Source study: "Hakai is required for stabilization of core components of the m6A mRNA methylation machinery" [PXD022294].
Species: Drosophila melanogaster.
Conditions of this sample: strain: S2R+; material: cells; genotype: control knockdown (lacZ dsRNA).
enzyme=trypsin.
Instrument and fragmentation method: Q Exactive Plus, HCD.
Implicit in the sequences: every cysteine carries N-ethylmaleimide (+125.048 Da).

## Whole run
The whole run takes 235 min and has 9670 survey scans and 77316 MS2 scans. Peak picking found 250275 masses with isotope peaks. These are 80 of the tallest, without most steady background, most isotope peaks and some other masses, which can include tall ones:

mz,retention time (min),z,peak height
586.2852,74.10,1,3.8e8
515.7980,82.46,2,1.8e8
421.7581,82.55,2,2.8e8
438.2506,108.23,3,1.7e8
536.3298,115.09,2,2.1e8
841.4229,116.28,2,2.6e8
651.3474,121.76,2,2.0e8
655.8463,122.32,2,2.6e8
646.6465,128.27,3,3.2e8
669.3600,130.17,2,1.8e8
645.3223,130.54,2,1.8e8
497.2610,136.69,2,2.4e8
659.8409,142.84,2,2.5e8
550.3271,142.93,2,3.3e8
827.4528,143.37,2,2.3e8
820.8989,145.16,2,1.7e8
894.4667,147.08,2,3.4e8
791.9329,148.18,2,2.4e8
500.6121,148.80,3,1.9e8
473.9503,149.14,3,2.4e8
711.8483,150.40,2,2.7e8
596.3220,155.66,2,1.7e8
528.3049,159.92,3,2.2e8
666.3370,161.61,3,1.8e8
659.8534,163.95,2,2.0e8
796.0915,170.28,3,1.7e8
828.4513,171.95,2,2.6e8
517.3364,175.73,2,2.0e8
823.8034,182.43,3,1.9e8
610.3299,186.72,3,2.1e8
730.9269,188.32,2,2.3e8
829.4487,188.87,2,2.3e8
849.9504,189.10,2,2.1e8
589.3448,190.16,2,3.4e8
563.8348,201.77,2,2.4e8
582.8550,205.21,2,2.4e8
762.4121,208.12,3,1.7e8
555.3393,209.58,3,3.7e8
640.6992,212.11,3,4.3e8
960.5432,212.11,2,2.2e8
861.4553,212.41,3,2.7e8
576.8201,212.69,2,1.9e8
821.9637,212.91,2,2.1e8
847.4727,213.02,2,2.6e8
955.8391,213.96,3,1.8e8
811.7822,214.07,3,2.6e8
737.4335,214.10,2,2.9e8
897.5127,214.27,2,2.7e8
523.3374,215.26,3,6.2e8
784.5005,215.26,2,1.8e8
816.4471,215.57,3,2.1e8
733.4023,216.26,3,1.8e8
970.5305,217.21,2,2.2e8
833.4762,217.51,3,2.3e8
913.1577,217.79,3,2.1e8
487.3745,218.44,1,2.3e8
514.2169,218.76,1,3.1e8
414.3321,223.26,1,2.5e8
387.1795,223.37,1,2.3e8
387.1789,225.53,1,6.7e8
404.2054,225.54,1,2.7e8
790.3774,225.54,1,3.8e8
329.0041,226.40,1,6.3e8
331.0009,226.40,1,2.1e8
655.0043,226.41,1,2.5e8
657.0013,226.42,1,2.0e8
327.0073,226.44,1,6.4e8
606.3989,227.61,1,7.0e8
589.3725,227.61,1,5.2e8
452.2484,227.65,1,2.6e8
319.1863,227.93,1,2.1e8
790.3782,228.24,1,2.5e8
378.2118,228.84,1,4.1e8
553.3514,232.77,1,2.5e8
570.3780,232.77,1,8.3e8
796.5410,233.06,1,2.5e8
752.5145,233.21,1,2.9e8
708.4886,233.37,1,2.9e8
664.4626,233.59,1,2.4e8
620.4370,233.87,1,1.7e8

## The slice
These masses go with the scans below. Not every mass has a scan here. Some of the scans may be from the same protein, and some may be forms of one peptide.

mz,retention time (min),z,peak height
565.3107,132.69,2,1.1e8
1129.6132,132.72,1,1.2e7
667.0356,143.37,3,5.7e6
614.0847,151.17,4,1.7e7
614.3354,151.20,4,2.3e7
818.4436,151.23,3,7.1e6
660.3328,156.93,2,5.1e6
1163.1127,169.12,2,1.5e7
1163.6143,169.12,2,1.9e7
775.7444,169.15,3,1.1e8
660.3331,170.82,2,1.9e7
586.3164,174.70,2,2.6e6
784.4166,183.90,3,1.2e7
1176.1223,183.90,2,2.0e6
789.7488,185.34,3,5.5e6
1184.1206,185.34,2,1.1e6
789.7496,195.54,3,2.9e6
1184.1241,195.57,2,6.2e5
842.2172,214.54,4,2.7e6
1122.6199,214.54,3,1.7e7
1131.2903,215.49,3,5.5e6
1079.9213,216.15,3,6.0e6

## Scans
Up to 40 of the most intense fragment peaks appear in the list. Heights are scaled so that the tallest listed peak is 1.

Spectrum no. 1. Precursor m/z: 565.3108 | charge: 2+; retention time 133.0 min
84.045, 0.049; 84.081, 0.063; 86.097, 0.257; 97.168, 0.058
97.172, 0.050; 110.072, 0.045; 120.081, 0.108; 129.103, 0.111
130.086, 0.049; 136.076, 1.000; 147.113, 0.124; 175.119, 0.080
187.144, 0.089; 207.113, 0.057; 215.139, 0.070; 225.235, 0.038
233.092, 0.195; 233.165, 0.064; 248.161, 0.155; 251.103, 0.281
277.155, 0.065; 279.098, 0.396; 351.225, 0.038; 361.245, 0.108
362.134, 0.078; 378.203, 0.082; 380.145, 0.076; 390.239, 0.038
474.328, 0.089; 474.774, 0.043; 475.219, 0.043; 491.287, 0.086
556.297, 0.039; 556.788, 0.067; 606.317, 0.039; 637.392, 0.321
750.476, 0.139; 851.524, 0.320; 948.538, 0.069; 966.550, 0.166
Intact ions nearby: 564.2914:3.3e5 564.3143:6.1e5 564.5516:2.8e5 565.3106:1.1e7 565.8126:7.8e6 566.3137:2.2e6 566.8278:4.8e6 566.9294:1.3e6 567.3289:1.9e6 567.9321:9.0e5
Best hit: YDTIYLITK, 0.99
Source protein: Clathrin heavy chain (Chc, P29742)
Peak assignments:
y1 147.113
y2 248.161
y3 361.245
y4 474.328
y5 637.392
y6 750.476
y7 851.524
y8 966.550
b2 279.098
b3 380.145
y1-H2O 129.103
y1-NH3 130.086
y8-H2O 948.538
y8-H2O++ 474.774
b3-H2O 362.134
b4-H2O 475.219
a2 251.103
int(TI-CO) 187.144
int(TI) 215.139
int(IY) 277.155
int(TIY) 378.203
int(IYL) 390.239
int(TIYL) 491.287
Imm-K-NH3 84.081
Imm-L/I 86.097
Imm-Y 136.076

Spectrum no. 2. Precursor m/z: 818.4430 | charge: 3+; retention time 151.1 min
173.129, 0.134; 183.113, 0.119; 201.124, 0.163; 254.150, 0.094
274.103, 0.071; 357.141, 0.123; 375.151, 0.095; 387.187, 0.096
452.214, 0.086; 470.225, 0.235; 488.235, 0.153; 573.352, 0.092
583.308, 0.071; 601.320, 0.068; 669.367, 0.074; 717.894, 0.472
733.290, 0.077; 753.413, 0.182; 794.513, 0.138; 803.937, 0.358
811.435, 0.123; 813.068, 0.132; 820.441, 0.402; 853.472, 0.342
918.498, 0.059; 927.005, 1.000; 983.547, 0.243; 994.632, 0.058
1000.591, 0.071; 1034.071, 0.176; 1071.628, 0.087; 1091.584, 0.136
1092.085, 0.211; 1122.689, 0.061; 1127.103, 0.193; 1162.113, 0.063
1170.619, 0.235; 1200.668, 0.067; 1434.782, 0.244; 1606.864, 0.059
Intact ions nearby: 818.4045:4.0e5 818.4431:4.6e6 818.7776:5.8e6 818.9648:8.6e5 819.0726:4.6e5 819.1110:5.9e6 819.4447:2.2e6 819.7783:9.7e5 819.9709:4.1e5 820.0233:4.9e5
Best hit: ISADTIFVTAPHEASGGIIGVNRK, 0.99
Source protein: Clathrin heavy chain (Chc, P29742)
Peak assignments:
y5 573.352
y10 1000.591
y11 1071.628
y12 1200.668
y13++ 669.367
y14 1434.782
y14++ 717.894
y15++ 753.413
y16 1606.864
y16++ 803.937
y17++ 853.472
y18++ 927.005
y19++ 983.547
y20++ 1034.071
y21++ 1091.584
y22++ 1127.103
y23++ 1170.619
b2 201.124
b4 387.187
b5 488.235
b6 601.320
y18-NH3++ 918.498
y23-NH3++ 1162.113
b2-H2O 183.113
b3-H2O 254.150
b5-H2O 470.225
b6-H2O 583.308
a2 173.129
int(SAD) 274.103
int(SADT) 375.151
y21++ iso1 1092.085

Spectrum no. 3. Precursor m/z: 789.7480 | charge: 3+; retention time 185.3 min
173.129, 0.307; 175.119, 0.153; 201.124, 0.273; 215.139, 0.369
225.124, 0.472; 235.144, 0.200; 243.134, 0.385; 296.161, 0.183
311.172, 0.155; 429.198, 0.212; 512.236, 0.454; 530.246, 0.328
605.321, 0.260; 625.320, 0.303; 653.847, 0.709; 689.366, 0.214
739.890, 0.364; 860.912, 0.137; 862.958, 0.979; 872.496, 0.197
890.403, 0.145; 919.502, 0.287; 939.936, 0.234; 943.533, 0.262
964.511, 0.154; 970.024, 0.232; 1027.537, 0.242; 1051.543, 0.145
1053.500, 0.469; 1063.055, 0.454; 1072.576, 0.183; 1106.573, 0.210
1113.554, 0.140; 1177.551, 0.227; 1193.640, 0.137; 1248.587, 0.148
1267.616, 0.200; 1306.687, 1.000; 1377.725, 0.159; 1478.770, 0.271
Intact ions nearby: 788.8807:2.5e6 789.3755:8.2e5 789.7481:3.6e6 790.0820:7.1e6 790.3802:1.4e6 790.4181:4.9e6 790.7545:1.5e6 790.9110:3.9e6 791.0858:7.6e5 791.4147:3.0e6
Best hit: [Acetyl]-ISADTIFVTAPHEASGGIIGVNR, 0.90
Source protein: Clathrin heavy chain (Chc, P29742)
Peak assignments:
y1 175.119
y9 872.496
y10 943.533
y11 1072.576
y12++ 605.321
y13 1306.687
y13++ 653.847
y14 1377.725
y14++ 689.366
y15 1478.770
y15++ 739.890
y17++ 862.958
y18++ 919.502
y19++ 970.024
y20++ 1027.537
y21++ 1063.055
y22++ 1106.573
b2 243.134
b4 429.198
b5 530.246
b2-H2O 225.124
b3-H2O 296.161
b5-H2O 512.236
b6-H2O 625.320
a2 215.139
int(VT-CO) 173.129
int(VT) 201.124

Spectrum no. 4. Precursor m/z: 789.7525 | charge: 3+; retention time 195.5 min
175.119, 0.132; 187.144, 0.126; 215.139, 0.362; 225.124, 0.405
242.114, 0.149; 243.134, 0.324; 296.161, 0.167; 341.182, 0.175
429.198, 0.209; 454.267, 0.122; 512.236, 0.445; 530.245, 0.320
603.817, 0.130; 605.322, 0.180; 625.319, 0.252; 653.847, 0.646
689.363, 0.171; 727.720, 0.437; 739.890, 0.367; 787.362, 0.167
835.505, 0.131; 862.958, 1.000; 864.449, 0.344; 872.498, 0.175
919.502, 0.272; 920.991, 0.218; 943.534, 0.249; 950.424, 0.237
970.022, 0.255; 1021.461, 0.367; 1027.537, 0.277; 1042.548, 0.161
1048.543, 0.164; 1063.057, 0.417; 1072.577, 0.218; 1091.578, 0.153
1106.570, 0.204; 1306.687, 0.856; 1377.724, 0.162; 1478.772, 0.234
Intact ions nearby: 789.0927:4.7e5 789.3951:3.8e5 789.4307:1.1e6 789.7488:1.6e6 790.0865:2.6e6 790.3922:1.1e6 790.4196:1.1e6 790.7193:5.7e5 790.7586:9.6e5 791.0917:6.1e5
The same precursor as scan 3, but 10 min later. Shared peaks include that scan's y15, y15++, y17++, y18++, y19++, y20++, y21++ and y22++.
Best hit: [Acetyl]-ISADTIFVTAPHEASGGIIGVNR, 0.90
Source protein: Clathrin heavy chain (Chc, P29742)
Peak assignments:
y1 175.119
y9 872.498
y10 943.534
y11 1072.577
y12++ 605.322
y13 1306.687
y13++ 653.847
y14 1377.724
y14++ 689.363
y15 1478.772
y15++ 739.890
y17++ 862.958
y18++ 919.502
y19++ 970.022
y20++ 1027.537
y21++ 1063.057
y22++ 1106.570
b2 243.134
b4 429.198
b5 530.245
b2-H2O 225.124
b3-H2O 296.161
b5-H2O 512.236
b6-H2O 625.319
a2 215.139

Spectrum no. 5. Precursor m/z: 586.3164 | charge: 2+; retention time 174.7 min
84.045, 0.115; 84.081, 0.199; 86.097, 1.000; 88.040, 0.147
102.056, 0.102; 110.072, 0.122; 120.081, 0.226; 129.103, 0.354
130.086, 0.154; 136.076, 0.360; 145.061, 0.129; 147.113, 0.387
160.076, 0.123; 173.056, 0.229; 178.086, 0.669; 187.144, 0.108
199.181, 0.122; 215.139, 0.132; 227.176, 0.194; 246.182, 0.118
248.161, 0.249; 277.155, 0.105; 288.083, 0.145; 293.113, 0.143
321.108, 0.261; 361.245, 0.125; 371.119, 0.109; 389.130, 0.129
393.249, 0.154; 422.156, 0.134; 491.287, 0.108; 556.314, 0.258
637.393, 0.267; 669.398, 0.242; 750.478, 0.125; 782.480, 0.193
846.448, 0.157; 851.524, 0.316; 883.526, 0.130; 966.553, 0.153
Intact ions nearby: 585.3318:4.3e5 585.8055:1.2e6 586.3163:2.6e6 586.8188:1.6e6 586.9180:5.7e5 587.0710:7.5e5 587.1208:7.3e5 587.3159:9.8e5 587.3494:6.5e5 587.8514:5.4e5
Relative to scan 1, the neutral mass is about 42.01 Da heavier. The peaks in common include that scan's y1, y2, y3, y5, y6, y7 and y8. Shifted by that mass: scan 1's b2 to 321.108, b3 to 422.156.
Best hit: [Acetyl]-YDTIYLITK, 0.90
Source protein: Clathrin heavy chain (Chc, P29742)
Peak assignments:
y1 147.113
y2 248.161
y3 361.245
y5 637.393
y6 750.478
y7 851.524
y8 966.553
b2 321.108
b3 422.156
y1-H2O 129.103
y1-NH3 130.086
a1 178.086
a2 293.113
int(TI-CO) 187.144
int(LI-CO) 199.181
int(TI) 215.139
int(LI) 227.176
int(IY) 277.155
int(TIYL) 491.287
Imm-K-NH3 84.081
Imm-L/I 86.097
Imm-D 88.040
Imm-Y 136.076

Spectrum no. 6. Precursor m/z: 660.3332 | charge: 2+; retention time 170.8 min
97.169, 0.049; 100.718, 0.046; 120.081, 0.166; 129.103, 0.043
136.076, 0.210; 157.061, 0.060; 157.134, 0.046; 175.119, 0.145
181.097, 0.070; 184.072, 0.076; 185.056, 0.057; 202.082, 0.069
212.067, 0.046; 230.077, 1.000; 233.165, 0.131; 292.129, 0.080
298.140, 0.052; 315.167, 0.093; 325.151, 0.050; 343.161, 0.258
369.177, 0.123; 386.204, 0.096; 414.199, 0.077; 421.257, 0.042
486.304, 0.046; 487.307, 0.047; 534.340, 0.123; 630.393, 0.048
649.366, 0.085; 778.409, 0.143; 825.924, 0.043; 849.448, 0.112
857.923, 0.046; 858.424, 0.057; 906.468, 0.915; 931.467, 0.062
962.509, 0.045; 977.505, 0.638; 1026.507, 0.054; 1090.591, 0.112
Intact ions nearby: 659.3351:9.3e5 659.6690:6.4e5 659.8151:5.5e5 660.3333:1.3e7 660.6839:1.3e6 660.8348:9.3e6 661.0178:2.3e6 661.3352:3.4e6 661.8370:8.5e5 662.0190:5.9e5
Best hit: N[Deamidated]NLAGAEDLFVR, 0.55 / NN[Deamidated]LAGAEDLFVR, 0.45
Too few site-determining ions to place the modification firmly.
Source protein: Clathrin heavy chain (Chc, P29742)
Peak assignments, taking the likeliest candidate:
y1 175.119
y3 421.257
y4 534.340
y5 649.366
y6 778.409
y7 849.448
y8 906.468
y9 977.505
y10 1090.591
b2 230.077
b3 343.161
b4 414.199
b2-H2O 212.067
b3-H2O 325.151
a2 202.082
a3 315.167
a4 386.204
Imm-F 120.081

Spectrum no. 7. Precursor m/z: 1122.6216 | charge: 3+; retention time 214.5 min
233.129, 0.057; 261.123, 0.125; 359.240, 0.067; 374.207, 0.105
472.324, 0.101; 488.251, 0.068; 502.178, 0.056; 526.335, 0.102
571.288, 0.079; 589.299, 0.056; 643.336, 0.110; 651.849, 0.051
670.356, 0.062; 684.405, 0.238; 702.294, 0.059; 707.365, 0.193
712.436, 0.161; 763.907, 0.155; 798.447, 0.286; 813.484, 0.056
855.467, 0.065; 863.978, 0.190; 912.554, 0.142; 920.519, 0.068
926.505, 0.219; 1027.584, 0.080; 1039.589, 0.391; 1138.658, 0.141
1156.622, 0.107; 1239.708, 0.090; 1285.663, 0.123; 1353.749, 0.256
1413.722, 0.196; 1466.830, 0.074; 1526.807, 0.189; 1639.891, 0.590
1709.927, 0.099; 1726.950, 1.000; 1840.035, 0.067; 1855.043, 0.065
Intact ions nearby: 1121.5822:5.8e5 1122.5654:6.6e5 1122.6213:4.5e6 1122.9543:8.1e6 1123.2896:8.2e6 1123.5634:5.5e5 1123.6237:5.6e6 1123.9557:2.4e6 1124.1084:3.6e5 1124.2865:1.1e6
Best hit: KGQVLSVTVDEEQIIPYINTVLQNPDLALR, 0.90
Source protein: Clathrin heavy chain (Chc, P29742)
Peak assignments:
y3 359.240
y4 472.324
y6 684.405
y7 798.447
y8 926.505
y9 1039.589
y10 1138.658
y11 1239.708
y12 1353.749
y13 1466.830
y15 1726.950
y15++ 863.978
y16 1840.035
y16++ 920.519
b5 526.335
b7 712.436
b8 813.484
b9 912.554
b10 1027.584
b11 1156.622
b12 1285.663
b12++ 643.336
b13 1413.722
b13++ 707.365
b14 1526.807
b14++ 763.907
b15 1639.891
y15-NH3 1709.927
y15-NH3++ 855.467
int(PY-CO) 233.129
int(PY) 261.123
int(IPY) 374.207
int(PYIN) 488.251
int(DEEQ) 502.178
int(PYINT) 589.299

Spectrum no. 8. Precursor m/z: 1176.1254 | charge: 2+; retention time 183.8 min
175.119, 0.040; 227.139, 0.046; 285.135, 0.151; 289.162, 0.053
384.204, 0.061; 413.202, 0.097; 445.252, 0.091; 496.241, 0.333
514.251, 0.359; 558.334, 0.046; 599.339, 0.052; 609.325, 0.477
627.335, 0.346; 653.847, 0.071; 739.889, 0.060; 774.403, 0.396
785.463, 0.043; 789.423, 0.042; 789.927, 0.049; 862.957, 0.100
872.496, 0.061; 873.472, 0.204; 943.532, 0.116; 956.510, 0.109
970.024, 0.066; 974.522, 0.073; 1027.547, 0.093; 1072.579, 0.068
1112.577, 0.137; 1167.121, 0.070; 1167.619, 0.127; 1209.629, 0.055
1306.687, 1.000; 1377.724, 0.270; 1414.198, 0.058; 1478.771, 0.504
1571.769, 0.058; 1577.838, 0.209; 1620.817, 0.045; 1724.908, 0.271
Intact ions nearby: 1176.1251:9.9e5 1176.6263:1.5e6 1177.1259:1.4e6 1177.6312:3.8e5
Against scan 3, this peptide measures about 15.99 Da lighter. The peaks in common include that scan's y13, y13++, y14, y15, y15++, y17++, y19++ and y20++. Shifted by that mass: that scan's b4 to 413.202, b5 to 514.251.
Best hit: [Delta:H(2)C(2)]-ISADTIFVTAPHEASGGIIGVNR, 0.90
Source protein: Clathrin heavy chain (Chc, P29742)
Peak assignments:
y1 175.119
y2 289.162
y4 445.252
y5 558.334
y8 785.463
y9 872.496
y10 943.532
y11 1072.579
y12 1209.629
y13 1306.687
y13++ 653.847
y14 1377.724
y15 1478.771
y15++ 739.889
y16 1577.838
y16++ 789.423
y17 1724.908
y17++ 862.957
y19++ 970.024
y20++ 1027.547
b2 227.139
b4 413.202
b5 514.251
b6 627.335
b7 774.403
b8 873.472
b9 974.522
b5-H2O 496.241
b6-H2O 609.325
b9-H2O 956.510
a6 599.339
prec-H2O++ 1167.121
y16++ iso1 789.927
prec-H2O++ iso1 1167.619

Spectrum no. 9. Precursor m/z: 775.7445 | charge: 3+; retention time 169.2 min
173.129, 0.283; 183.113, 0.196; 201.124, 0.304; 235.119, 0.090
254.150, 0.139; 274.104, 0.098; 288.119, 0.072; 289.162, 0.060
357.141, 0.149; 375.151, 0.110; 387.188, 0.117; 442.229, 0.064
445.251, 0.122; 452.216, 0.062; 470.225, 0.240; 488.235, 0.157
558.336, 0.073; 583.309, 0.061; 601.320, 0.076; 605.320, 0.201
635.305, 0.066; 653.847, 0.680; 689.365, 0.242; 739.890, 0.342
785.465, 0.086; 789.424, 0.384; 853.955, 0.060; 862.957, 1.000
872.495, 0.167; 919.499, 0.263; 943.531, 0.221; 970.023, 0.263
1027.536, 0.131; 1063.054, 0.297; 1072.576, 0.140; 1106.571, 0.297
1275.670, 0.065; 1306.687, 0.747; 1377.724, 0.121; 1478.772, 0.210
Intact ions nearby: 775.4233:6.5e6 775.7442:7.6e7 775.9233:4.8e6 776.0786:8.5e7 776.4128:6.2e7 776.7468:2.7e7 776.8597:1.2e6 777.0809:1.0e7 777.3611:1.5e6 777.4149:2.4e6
Against scan 8, the neutral mass is about 26.02 Da lighter. Shared peaks include scan 8's y13++, y14, y15, y15++, y16++, y17++, y19++ and y20++. Moved by the same mass: that scan's b4 to 387.188, b5 to 488.235, b6 to 601.320.
Best hit: ISADTIFVTAPHEASGGIIGVNR, 0.99
Source protein: Clathrin heavy chain (Chc, P29742)
Peak assignments:
y2 289.162
y4 445.251
y5 558.336
y8 785.465
y9 872.495
y10 943.531
y11 1072.576
y12++ 605.320
y13 1306.687
y13++ 653.847
y14 1377.724
y14++ 689.365
y15 1478.772
y15++ 739.890
y16++ 789.424
y17++ 862.957
y18++ 919.499
y19++ 970.023
y20++ 1027.536
y21++ 1063.054
y22++ 1106.571
b2 201.124
b4 387.188
b5 488.235
b6 601.320
y17-H2O++ 853.955
b2-H2O 183.113
b3-H2O 254.150
b5-H2O 470.225
b6-H2O 583.309
a2 173.129
int(PH) 235.119
int(SAD) 274.104
int(ADT) 288.119
int(SADT) 375.151

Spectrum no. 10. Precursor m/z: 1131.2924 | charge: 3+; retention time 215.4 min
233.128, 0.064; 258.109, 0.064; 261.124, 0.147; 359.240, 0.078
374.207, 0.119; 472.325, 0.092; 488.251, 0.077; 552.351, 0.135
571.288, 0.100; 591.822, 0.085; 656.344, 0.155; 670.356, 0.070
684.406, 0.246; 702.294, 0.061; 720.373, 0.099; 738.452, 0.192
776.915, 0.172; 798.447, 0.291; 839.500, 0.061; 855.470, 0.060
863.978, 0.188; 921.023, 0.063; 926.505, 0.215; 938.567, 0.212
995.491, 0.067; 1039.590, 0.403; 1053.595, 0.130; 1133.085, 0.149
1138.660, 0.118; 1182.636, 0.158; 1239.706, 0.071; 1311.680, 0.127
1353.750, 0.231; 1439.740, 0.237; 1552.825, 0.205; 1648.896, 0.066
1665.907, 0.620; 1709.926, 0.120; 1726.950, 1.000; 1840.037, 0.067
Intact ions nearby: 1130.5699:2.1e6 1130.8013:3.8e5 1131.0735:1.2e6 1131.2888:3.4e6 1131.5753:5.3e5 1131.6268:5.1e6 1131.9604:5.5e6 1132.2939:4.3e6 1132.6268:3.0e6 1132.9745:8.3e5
Best hit: [Delta:H(2)C(2)]-KGQVLSVTVDEEQIIPYINTVLQNPDLALR, 0.45 / anything else, 0.55
Source protein: Clathrin heavy chain (Chc, P29742), if the peptide is right
Peak assignments:
y3 359.240
y4 472.325
y6 684.406
y7 798.447
y8 926.505
y9 1039.590
y10 1138.660
y11 1239.706
y12 1353.750
y15 1726.950
y15++ 863.978
y16 1840.037
b5 552.351
b7 738.452
b8 839.500
b9 938.567
b10 1053.595
b11 1182.636
b11++ 591.822
b12 1311.680
b12++ 656.344
b13 1439.740
b13++ 720.373
b14 1552.825
b14++ 776.915
b15 1665.907
y15-NH3 1709.926
y15-NH3++ 855.470
int(PY-CO) 233.128
int(EQ) 258.109
int(PY) 261.124
int(IPY) 374.207
int(PYIN) 488.251

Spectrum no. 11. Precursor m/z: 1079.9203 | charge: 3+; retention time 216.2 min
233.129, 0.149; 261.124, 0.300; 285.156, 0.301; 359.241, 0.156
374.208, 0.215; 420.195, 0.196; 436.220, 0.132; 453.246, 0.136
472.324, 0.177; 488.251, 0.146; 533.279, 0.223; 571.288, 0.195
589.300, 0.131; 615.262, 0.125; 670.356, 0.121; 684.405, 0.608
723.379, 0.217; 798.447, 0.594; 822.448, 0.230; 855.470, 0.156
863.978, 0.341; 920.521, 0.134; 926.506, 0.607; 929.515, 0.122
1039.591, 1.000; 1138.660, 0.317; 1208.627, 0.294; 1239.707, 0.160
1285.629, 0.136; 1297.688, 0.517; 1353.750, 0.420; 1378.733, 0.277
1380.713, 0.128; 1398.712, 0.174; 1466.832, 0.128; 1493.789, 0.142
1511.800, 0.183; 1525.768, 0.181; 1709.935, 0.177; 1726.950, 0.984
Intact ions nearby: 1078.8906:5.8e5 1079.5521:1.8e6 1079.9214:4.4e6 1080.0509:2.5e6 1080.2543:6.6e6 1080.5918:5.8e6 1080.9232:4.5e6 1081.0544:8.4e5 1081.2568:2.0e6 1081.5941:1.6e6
Compared with scan 7, this peptide measures about 128.10 Da lighter. Recurring here: scan 7's y9, y10, y11, y12, y13, y15, y15++ and y16++. Moved by the same mass: that scan's b13 to 1285.629 (b12 here), b14 to 1398.712 (b13 here), b15 to 1511.800 (b14 here).
Best hit: GQVLSVTVDEEQIIPYINTVLQNPDLALR, 0.99
Source protein: Clathrin heavy chain (Chc, P29742)
Peak assignments:
y3 359.241
y4 472.324
y6 684.405
y7 798.447
y8 926.506
y9 1039.591
y10 1138.660
y11 1239.707
y12 1353.750
y13 1466.832
y15 1726.950
y15++ 863.978
y16++ 920.521
b3 285.156
b12 1285.629
b13 1398.712
b14 1511.800
y15-NH3 1709.935
y15-NH3++ 855.470
b13-H2O 1380.713
b14-H2O 1493.789
int(PY-CO) 233.129
int(PY) 261.124
int(IPY) 374.208
int(LQNP) 453.246
int(PYIN) 488.251
int(PYINT) 589.300
Further peaks fit a co-eluting peptide: DLYQLM[Oxidation]GLSDAIVTNVFSR [z=2] - y6 723.379, y7 822.448, y11 1208.627, y13 1378.733, y14 1525.768

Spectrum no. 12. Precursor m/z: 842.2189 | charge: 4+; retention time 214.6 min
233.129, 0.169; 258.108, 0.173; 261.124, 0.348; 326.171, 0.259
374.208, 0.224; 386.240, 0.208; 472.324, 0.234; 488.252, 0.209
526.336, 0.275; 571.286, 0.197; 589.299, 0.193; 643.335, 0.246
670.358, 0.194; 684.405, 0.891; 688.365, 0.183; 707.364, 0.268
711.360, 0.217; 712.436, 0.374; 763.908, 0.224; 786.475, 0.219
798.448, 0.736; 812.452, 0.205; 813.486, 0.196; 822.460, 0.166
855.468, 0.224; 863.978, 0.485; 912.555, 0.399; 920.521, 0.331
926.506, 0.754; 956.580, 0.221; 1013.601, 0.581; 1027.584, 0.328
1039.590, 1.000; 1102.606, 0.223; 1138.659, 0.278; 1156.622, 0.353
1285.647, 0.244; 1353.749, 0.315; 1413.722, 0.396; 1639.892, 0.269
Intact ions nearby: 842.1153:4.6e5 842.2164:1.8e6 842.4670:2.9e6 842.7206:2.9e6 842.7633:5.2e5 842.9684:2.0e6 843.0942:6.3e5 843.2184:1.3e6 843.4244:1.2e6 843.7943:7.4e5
Same neutral mass as scan 7, in a different charge state and at about the same time. Shared peaks include that scan's y6, y7, y8, y9, y10, y12, y15++ and y16++.
Best hit: KGQVLSVTVDEEQIIPYINTVLQNPDLALR, 0.90
Source protein: Clathrin heavy chain (Chc, P29742)
Peak assignments:
y4 472.324
y6 684.405
y7 798.448
y8 926.506
y9 1039.590
y10 1138.659
y12 1353.749
y15++ 863.978
y16++ 920.521
b5 526.336
b7 712.436
b8 813.486
b9 912.555
b10 1027.584
b11 1156.622
b12++ 643.335
b13 1413.722
b13++ 707.364
b14++ 763.908
b15 1639.892
y15-NH3++ 855.468
int(PY-CO) 233.129
int(EQ) 258.108
int(PY) 261.124
int(PDL) 326.171
int(IPY) 374.208
int(PYIN) 488.252
int(PYINT) 589.299
int(PYINTV) 688.365

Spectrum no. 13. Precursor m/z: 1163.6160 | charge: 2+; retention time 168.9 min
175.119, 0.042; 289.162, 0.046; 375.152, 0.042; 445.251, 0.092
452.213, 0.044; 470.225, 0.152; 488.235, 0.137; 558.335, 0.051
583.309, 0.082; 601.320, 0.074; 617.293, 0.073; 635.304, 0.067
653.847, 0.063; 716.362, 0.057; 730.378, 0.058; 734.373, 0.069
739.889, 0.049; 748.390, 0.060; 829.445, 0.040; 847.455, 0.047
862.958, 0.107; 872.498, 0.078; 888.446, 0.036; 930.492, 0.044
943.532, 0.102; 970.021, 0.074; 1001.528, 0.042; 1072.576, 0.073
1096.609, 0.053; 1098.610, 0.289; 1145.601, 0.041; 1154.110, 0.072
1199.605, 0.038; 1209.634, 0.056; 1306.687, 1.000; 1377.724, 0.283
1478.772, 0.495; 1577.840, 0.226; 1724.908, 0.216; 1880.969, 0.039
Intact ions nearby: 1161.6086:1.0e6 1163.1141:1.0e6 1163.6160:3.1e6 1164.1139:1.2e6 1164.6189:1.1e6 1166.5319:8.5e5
Best hit: ISADTIFVTAPHEASGGIIGVNR selected as M+1, 0.99
Source protein: Clathrin heavy chain (Chc, P29742)
Peak assignments:
y1 175.119
y2 289.162
y4 445.251
y5 558.335
y9 872.498
y10 943.532
y11 1072.576
y12 1209.634
y13 1306.687
y13++ 653.847
y14 1377.724
y15 1478.772
y15++ 739.889
y16 1577.840
y17 1724.908
y17++ 862.958
y19++ 970.021
b5 488.235
b6 601.320
b7 748.390
b8 847.455
b19 1880.969
b5-H2O 470.225
b6-H2O 583.309
b7-H2O 730.378
b8-H2O 829.445
b9-H2O 930.492
b10-H2O 1001.528
prec-H2O++ 1154.110
int(SADT) 375.152

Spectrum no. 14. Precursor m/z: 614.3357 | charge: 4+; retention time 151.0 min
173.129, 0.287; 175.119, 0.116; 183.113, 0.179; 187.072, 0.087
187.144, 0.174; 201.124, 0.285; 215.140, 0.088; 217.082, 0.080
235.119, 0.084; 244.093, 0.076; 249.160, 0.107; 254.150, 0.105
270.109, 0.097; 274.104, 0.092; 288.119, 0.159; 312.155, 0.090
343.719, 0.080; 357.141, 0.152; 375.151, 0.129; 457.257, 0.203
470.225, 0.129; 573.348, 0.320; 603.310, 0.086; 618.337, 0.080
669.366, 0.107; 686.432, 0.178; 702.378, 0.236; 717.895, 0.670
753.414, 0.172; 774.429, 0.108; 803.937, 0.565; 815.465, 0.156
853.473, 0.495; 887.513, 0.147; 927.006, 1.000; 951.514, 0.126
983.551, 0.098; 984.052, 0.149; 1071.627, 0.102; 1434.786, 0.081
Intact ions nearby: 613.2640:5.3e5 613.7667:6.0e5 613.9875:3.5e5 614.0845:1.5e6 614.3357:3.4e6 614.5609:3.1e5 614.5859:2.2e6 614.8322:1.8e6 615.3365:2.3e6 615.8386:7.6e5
Best hit: ISADTIFVTAPHEASGGIIGVNRK selected as M+1, 0.90
Source protein: Clathrin heavy chain (Chc, P29742)
Peak assignments:
y5 573.348
y6 686.432
y6++ 343.719
y11 1071.627
y13++ 669.366
y14 1434.786
y14++ 717.895
y15++ 753.414
y16++ 803.937
y17++ 853.473
y18++ 927.006
y18+++ 618.337
y19++ 983.551
b2 201.124
b2-H2O 183.113
b3-H2O 254.150
b5-H2O 470.225
a2 173.129
int(AD) 187.072
int(TI-CO) 187.144
int(TI) 215.140
int(DT) 217.082
int(PH) 235.119
int(ADT-H2O) 270.109
int(SAD) 274.104
int(ADT) 288.119
int(SADT) 375.151
y19++ iso1 984.052

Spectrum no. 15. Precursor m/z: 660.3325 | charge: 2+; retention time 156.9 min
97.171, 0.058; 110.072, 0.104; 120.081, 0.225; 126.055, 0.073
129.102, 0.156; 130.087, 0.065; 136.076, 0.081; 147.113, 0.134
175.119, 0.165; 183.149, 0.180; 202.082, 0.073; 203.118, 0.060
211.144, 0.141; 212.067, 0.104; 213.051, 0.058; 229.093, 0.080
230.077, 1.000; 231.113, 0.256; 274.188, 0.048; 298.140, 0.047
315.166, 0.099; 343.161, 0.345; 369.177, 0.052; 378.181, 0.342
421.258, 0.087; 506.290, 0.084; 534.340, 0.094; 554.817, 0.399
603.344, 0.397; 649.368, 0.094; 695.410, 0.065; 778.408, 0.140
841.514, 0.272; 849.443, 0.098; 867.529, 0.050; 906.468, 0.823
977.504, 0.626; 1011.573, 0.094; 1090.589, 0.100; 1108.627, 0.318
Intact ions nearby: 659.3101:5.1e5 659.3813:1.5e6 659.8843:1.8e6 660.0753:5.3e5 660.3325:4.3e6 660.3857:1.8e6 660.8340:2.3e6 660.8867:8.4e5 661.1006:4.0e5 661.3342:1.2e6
Best hit: N[Deamidated]NLAGAEDLFVR, 0.55 / NN[Deamidated]LAGAEDLFVR, 0.45
Too few site-determining ions to place the modification firmly.
Source protein: Clathrin heavy chain (Chc, P29742)
Peak assignments, taking the likeliest candidate:
y1 175.119
y2 274.188
y3 421.258
y4 534.340
y5 649.368
y6 778.408
y7 849.443
y8 906.468
y9 977.504
y10 1090.589
b2 230.077
b3 343.161
b2-H2O 212.067
b2-NH3 213.051
a2 202.082
a3 315.166
Imm-F 120.081

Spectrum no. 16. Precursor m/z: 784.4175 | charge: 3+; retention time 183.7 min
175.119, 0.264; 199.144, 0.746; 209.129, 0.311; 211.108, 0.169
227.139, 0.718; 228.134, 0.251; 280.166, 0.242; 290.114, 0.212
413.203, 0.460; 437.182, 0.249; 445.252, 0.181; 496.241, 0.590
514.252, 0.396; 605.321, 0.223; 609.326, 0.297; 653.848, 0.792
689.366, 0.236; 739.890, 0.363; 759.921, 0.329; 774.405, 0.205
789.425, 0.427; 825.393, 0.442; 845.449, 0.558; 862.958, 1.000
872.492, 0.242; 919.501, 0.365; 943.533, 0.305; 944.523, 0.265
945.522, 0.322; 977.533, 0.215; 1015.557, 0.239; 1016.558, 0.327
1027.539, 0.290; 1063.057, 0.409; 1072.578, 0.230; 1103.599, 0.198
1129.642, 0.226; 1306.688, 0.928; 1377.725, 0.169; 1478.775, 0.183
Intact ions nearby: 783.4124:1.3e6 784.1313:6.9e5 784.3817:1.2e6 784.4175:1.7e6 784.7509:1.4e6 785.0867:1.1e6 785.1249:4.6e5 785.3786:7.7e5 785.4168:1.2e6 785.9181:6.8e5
Same neutral mass as scan 8, in a different charge state and at about the same time. The peaks in common include that scan's y13, y13++, y14, y15, y15++, y16++, y17++ and y20++.
Best hit: [Delta:H(2)C(2)]-ISADTIFVTAPHEASGGIIGVNR, 0.85 / anything else, 0.15
Source protein: Clathrin heavy chain (Chc, P29742)
Peak assignments:
y1 175.119
y4 445.252
y9 872.492
y10 943.533
y11 1072.578
y12++ 605.321
y13 1306.688
y13++ 653.848
y14 1377.725
y14++ 689.366
y15 1478.775
y15++ 739.890
y16++ 789.425
y17++ 862.958
y18++ 919.501
y20++ 1027.539
y21++ 1063.057
b2 227.139
b4 413.203
b5 514.252
b7 774.405
b2-H2O 209.129
b3-H2O 280.166
b5-H2O 496.241
b6-H2O 609.326
a2 199.144
int(GGI) 228.134

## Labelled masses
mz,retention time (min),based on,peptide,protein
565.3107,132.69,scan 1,YDTIYLITK,Chc
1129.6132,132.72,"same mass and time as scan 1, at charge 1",YDTIYLITK,Chc
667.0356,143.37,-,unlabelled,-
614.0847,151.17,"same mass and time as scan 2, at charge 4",ISADTIFVTAPHEASGGIIGVNRK,Chc
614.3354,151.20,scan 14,ISADTIFVTAPHEASGGIIGVNRK selected as M+1,Chc
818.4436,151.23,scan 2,ISADTIFVTAPHEASGGIIGVNRK,Chc
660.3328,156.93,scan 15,N[Deamidated]NLAGAEDLFVR (site uncertain),Chc
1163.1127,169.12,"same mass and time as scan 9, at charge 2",ISADTIFVTAPHEASGGIIGVNR,Chc
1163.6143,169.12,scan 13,ISADTIFVTAPHEASGGIIGVNR selected as M+1,Chc
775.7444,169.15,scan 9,ISADTIFVTAPHEASGGIIGVNR,Chc
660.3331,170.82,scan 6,N[Deamidated]NLAGAEDLFVR (site uncertain),Chc
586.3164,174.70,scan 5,[Acetyl]-YDTIYLITK,Chc
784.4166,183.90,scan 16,[Delta:H(2)C(2)]-ISADTIFVTAPHEASGGIIGVNR,Chc
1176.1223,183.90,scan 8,[Delta:H(2)C(2)]-ISADTIFVTAPHEASGGIIGVNR,Chc
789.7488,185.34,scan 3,[Acetyl]-ISADTIFVTAPHEASGGIIGVNR,Chc
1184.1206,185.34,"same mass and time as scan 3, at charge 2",[Acetyl]-ISADTIFVTAPHEASGGIIGVNR,Chc
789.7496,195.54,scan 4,[Acetyl]-ISADTIFVTAPHEASGGIIGVNR,Chc
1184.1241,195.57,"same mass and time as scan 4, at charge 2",[Acetyl]-ISADTIFVTAPHEASGGIIGVNR,Chc
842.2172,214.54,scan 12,KGQVLSVTVDEEQIIPYINTVLQNPDLALR,Chc
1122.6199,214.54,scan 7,KGQVLSVTVDEEQIIPYINTVLQNPDLALR,Chc
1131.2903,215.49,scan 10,[Delta:H(2)C(2)]-KGQVLSVTVDEEQIIPYINTVLQNPDLALR (only a guess),"Chc, if the peptide is right"
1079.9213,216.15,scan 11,GQVLSVTVDEEQIIPYINTVLQNPDLALR,Chc

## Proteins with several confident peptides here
- Scans 1, 2, 3, 4, 5, 6, 7, 8, 9, 11, 12, 13, 14, 15 and 16: 6 peptides of Clathrin heavy chain (Chc, P29742). These scans cover residues 270-278, 298-350 and 355-366 of its 1678 residues. Scan 10 may belong here too.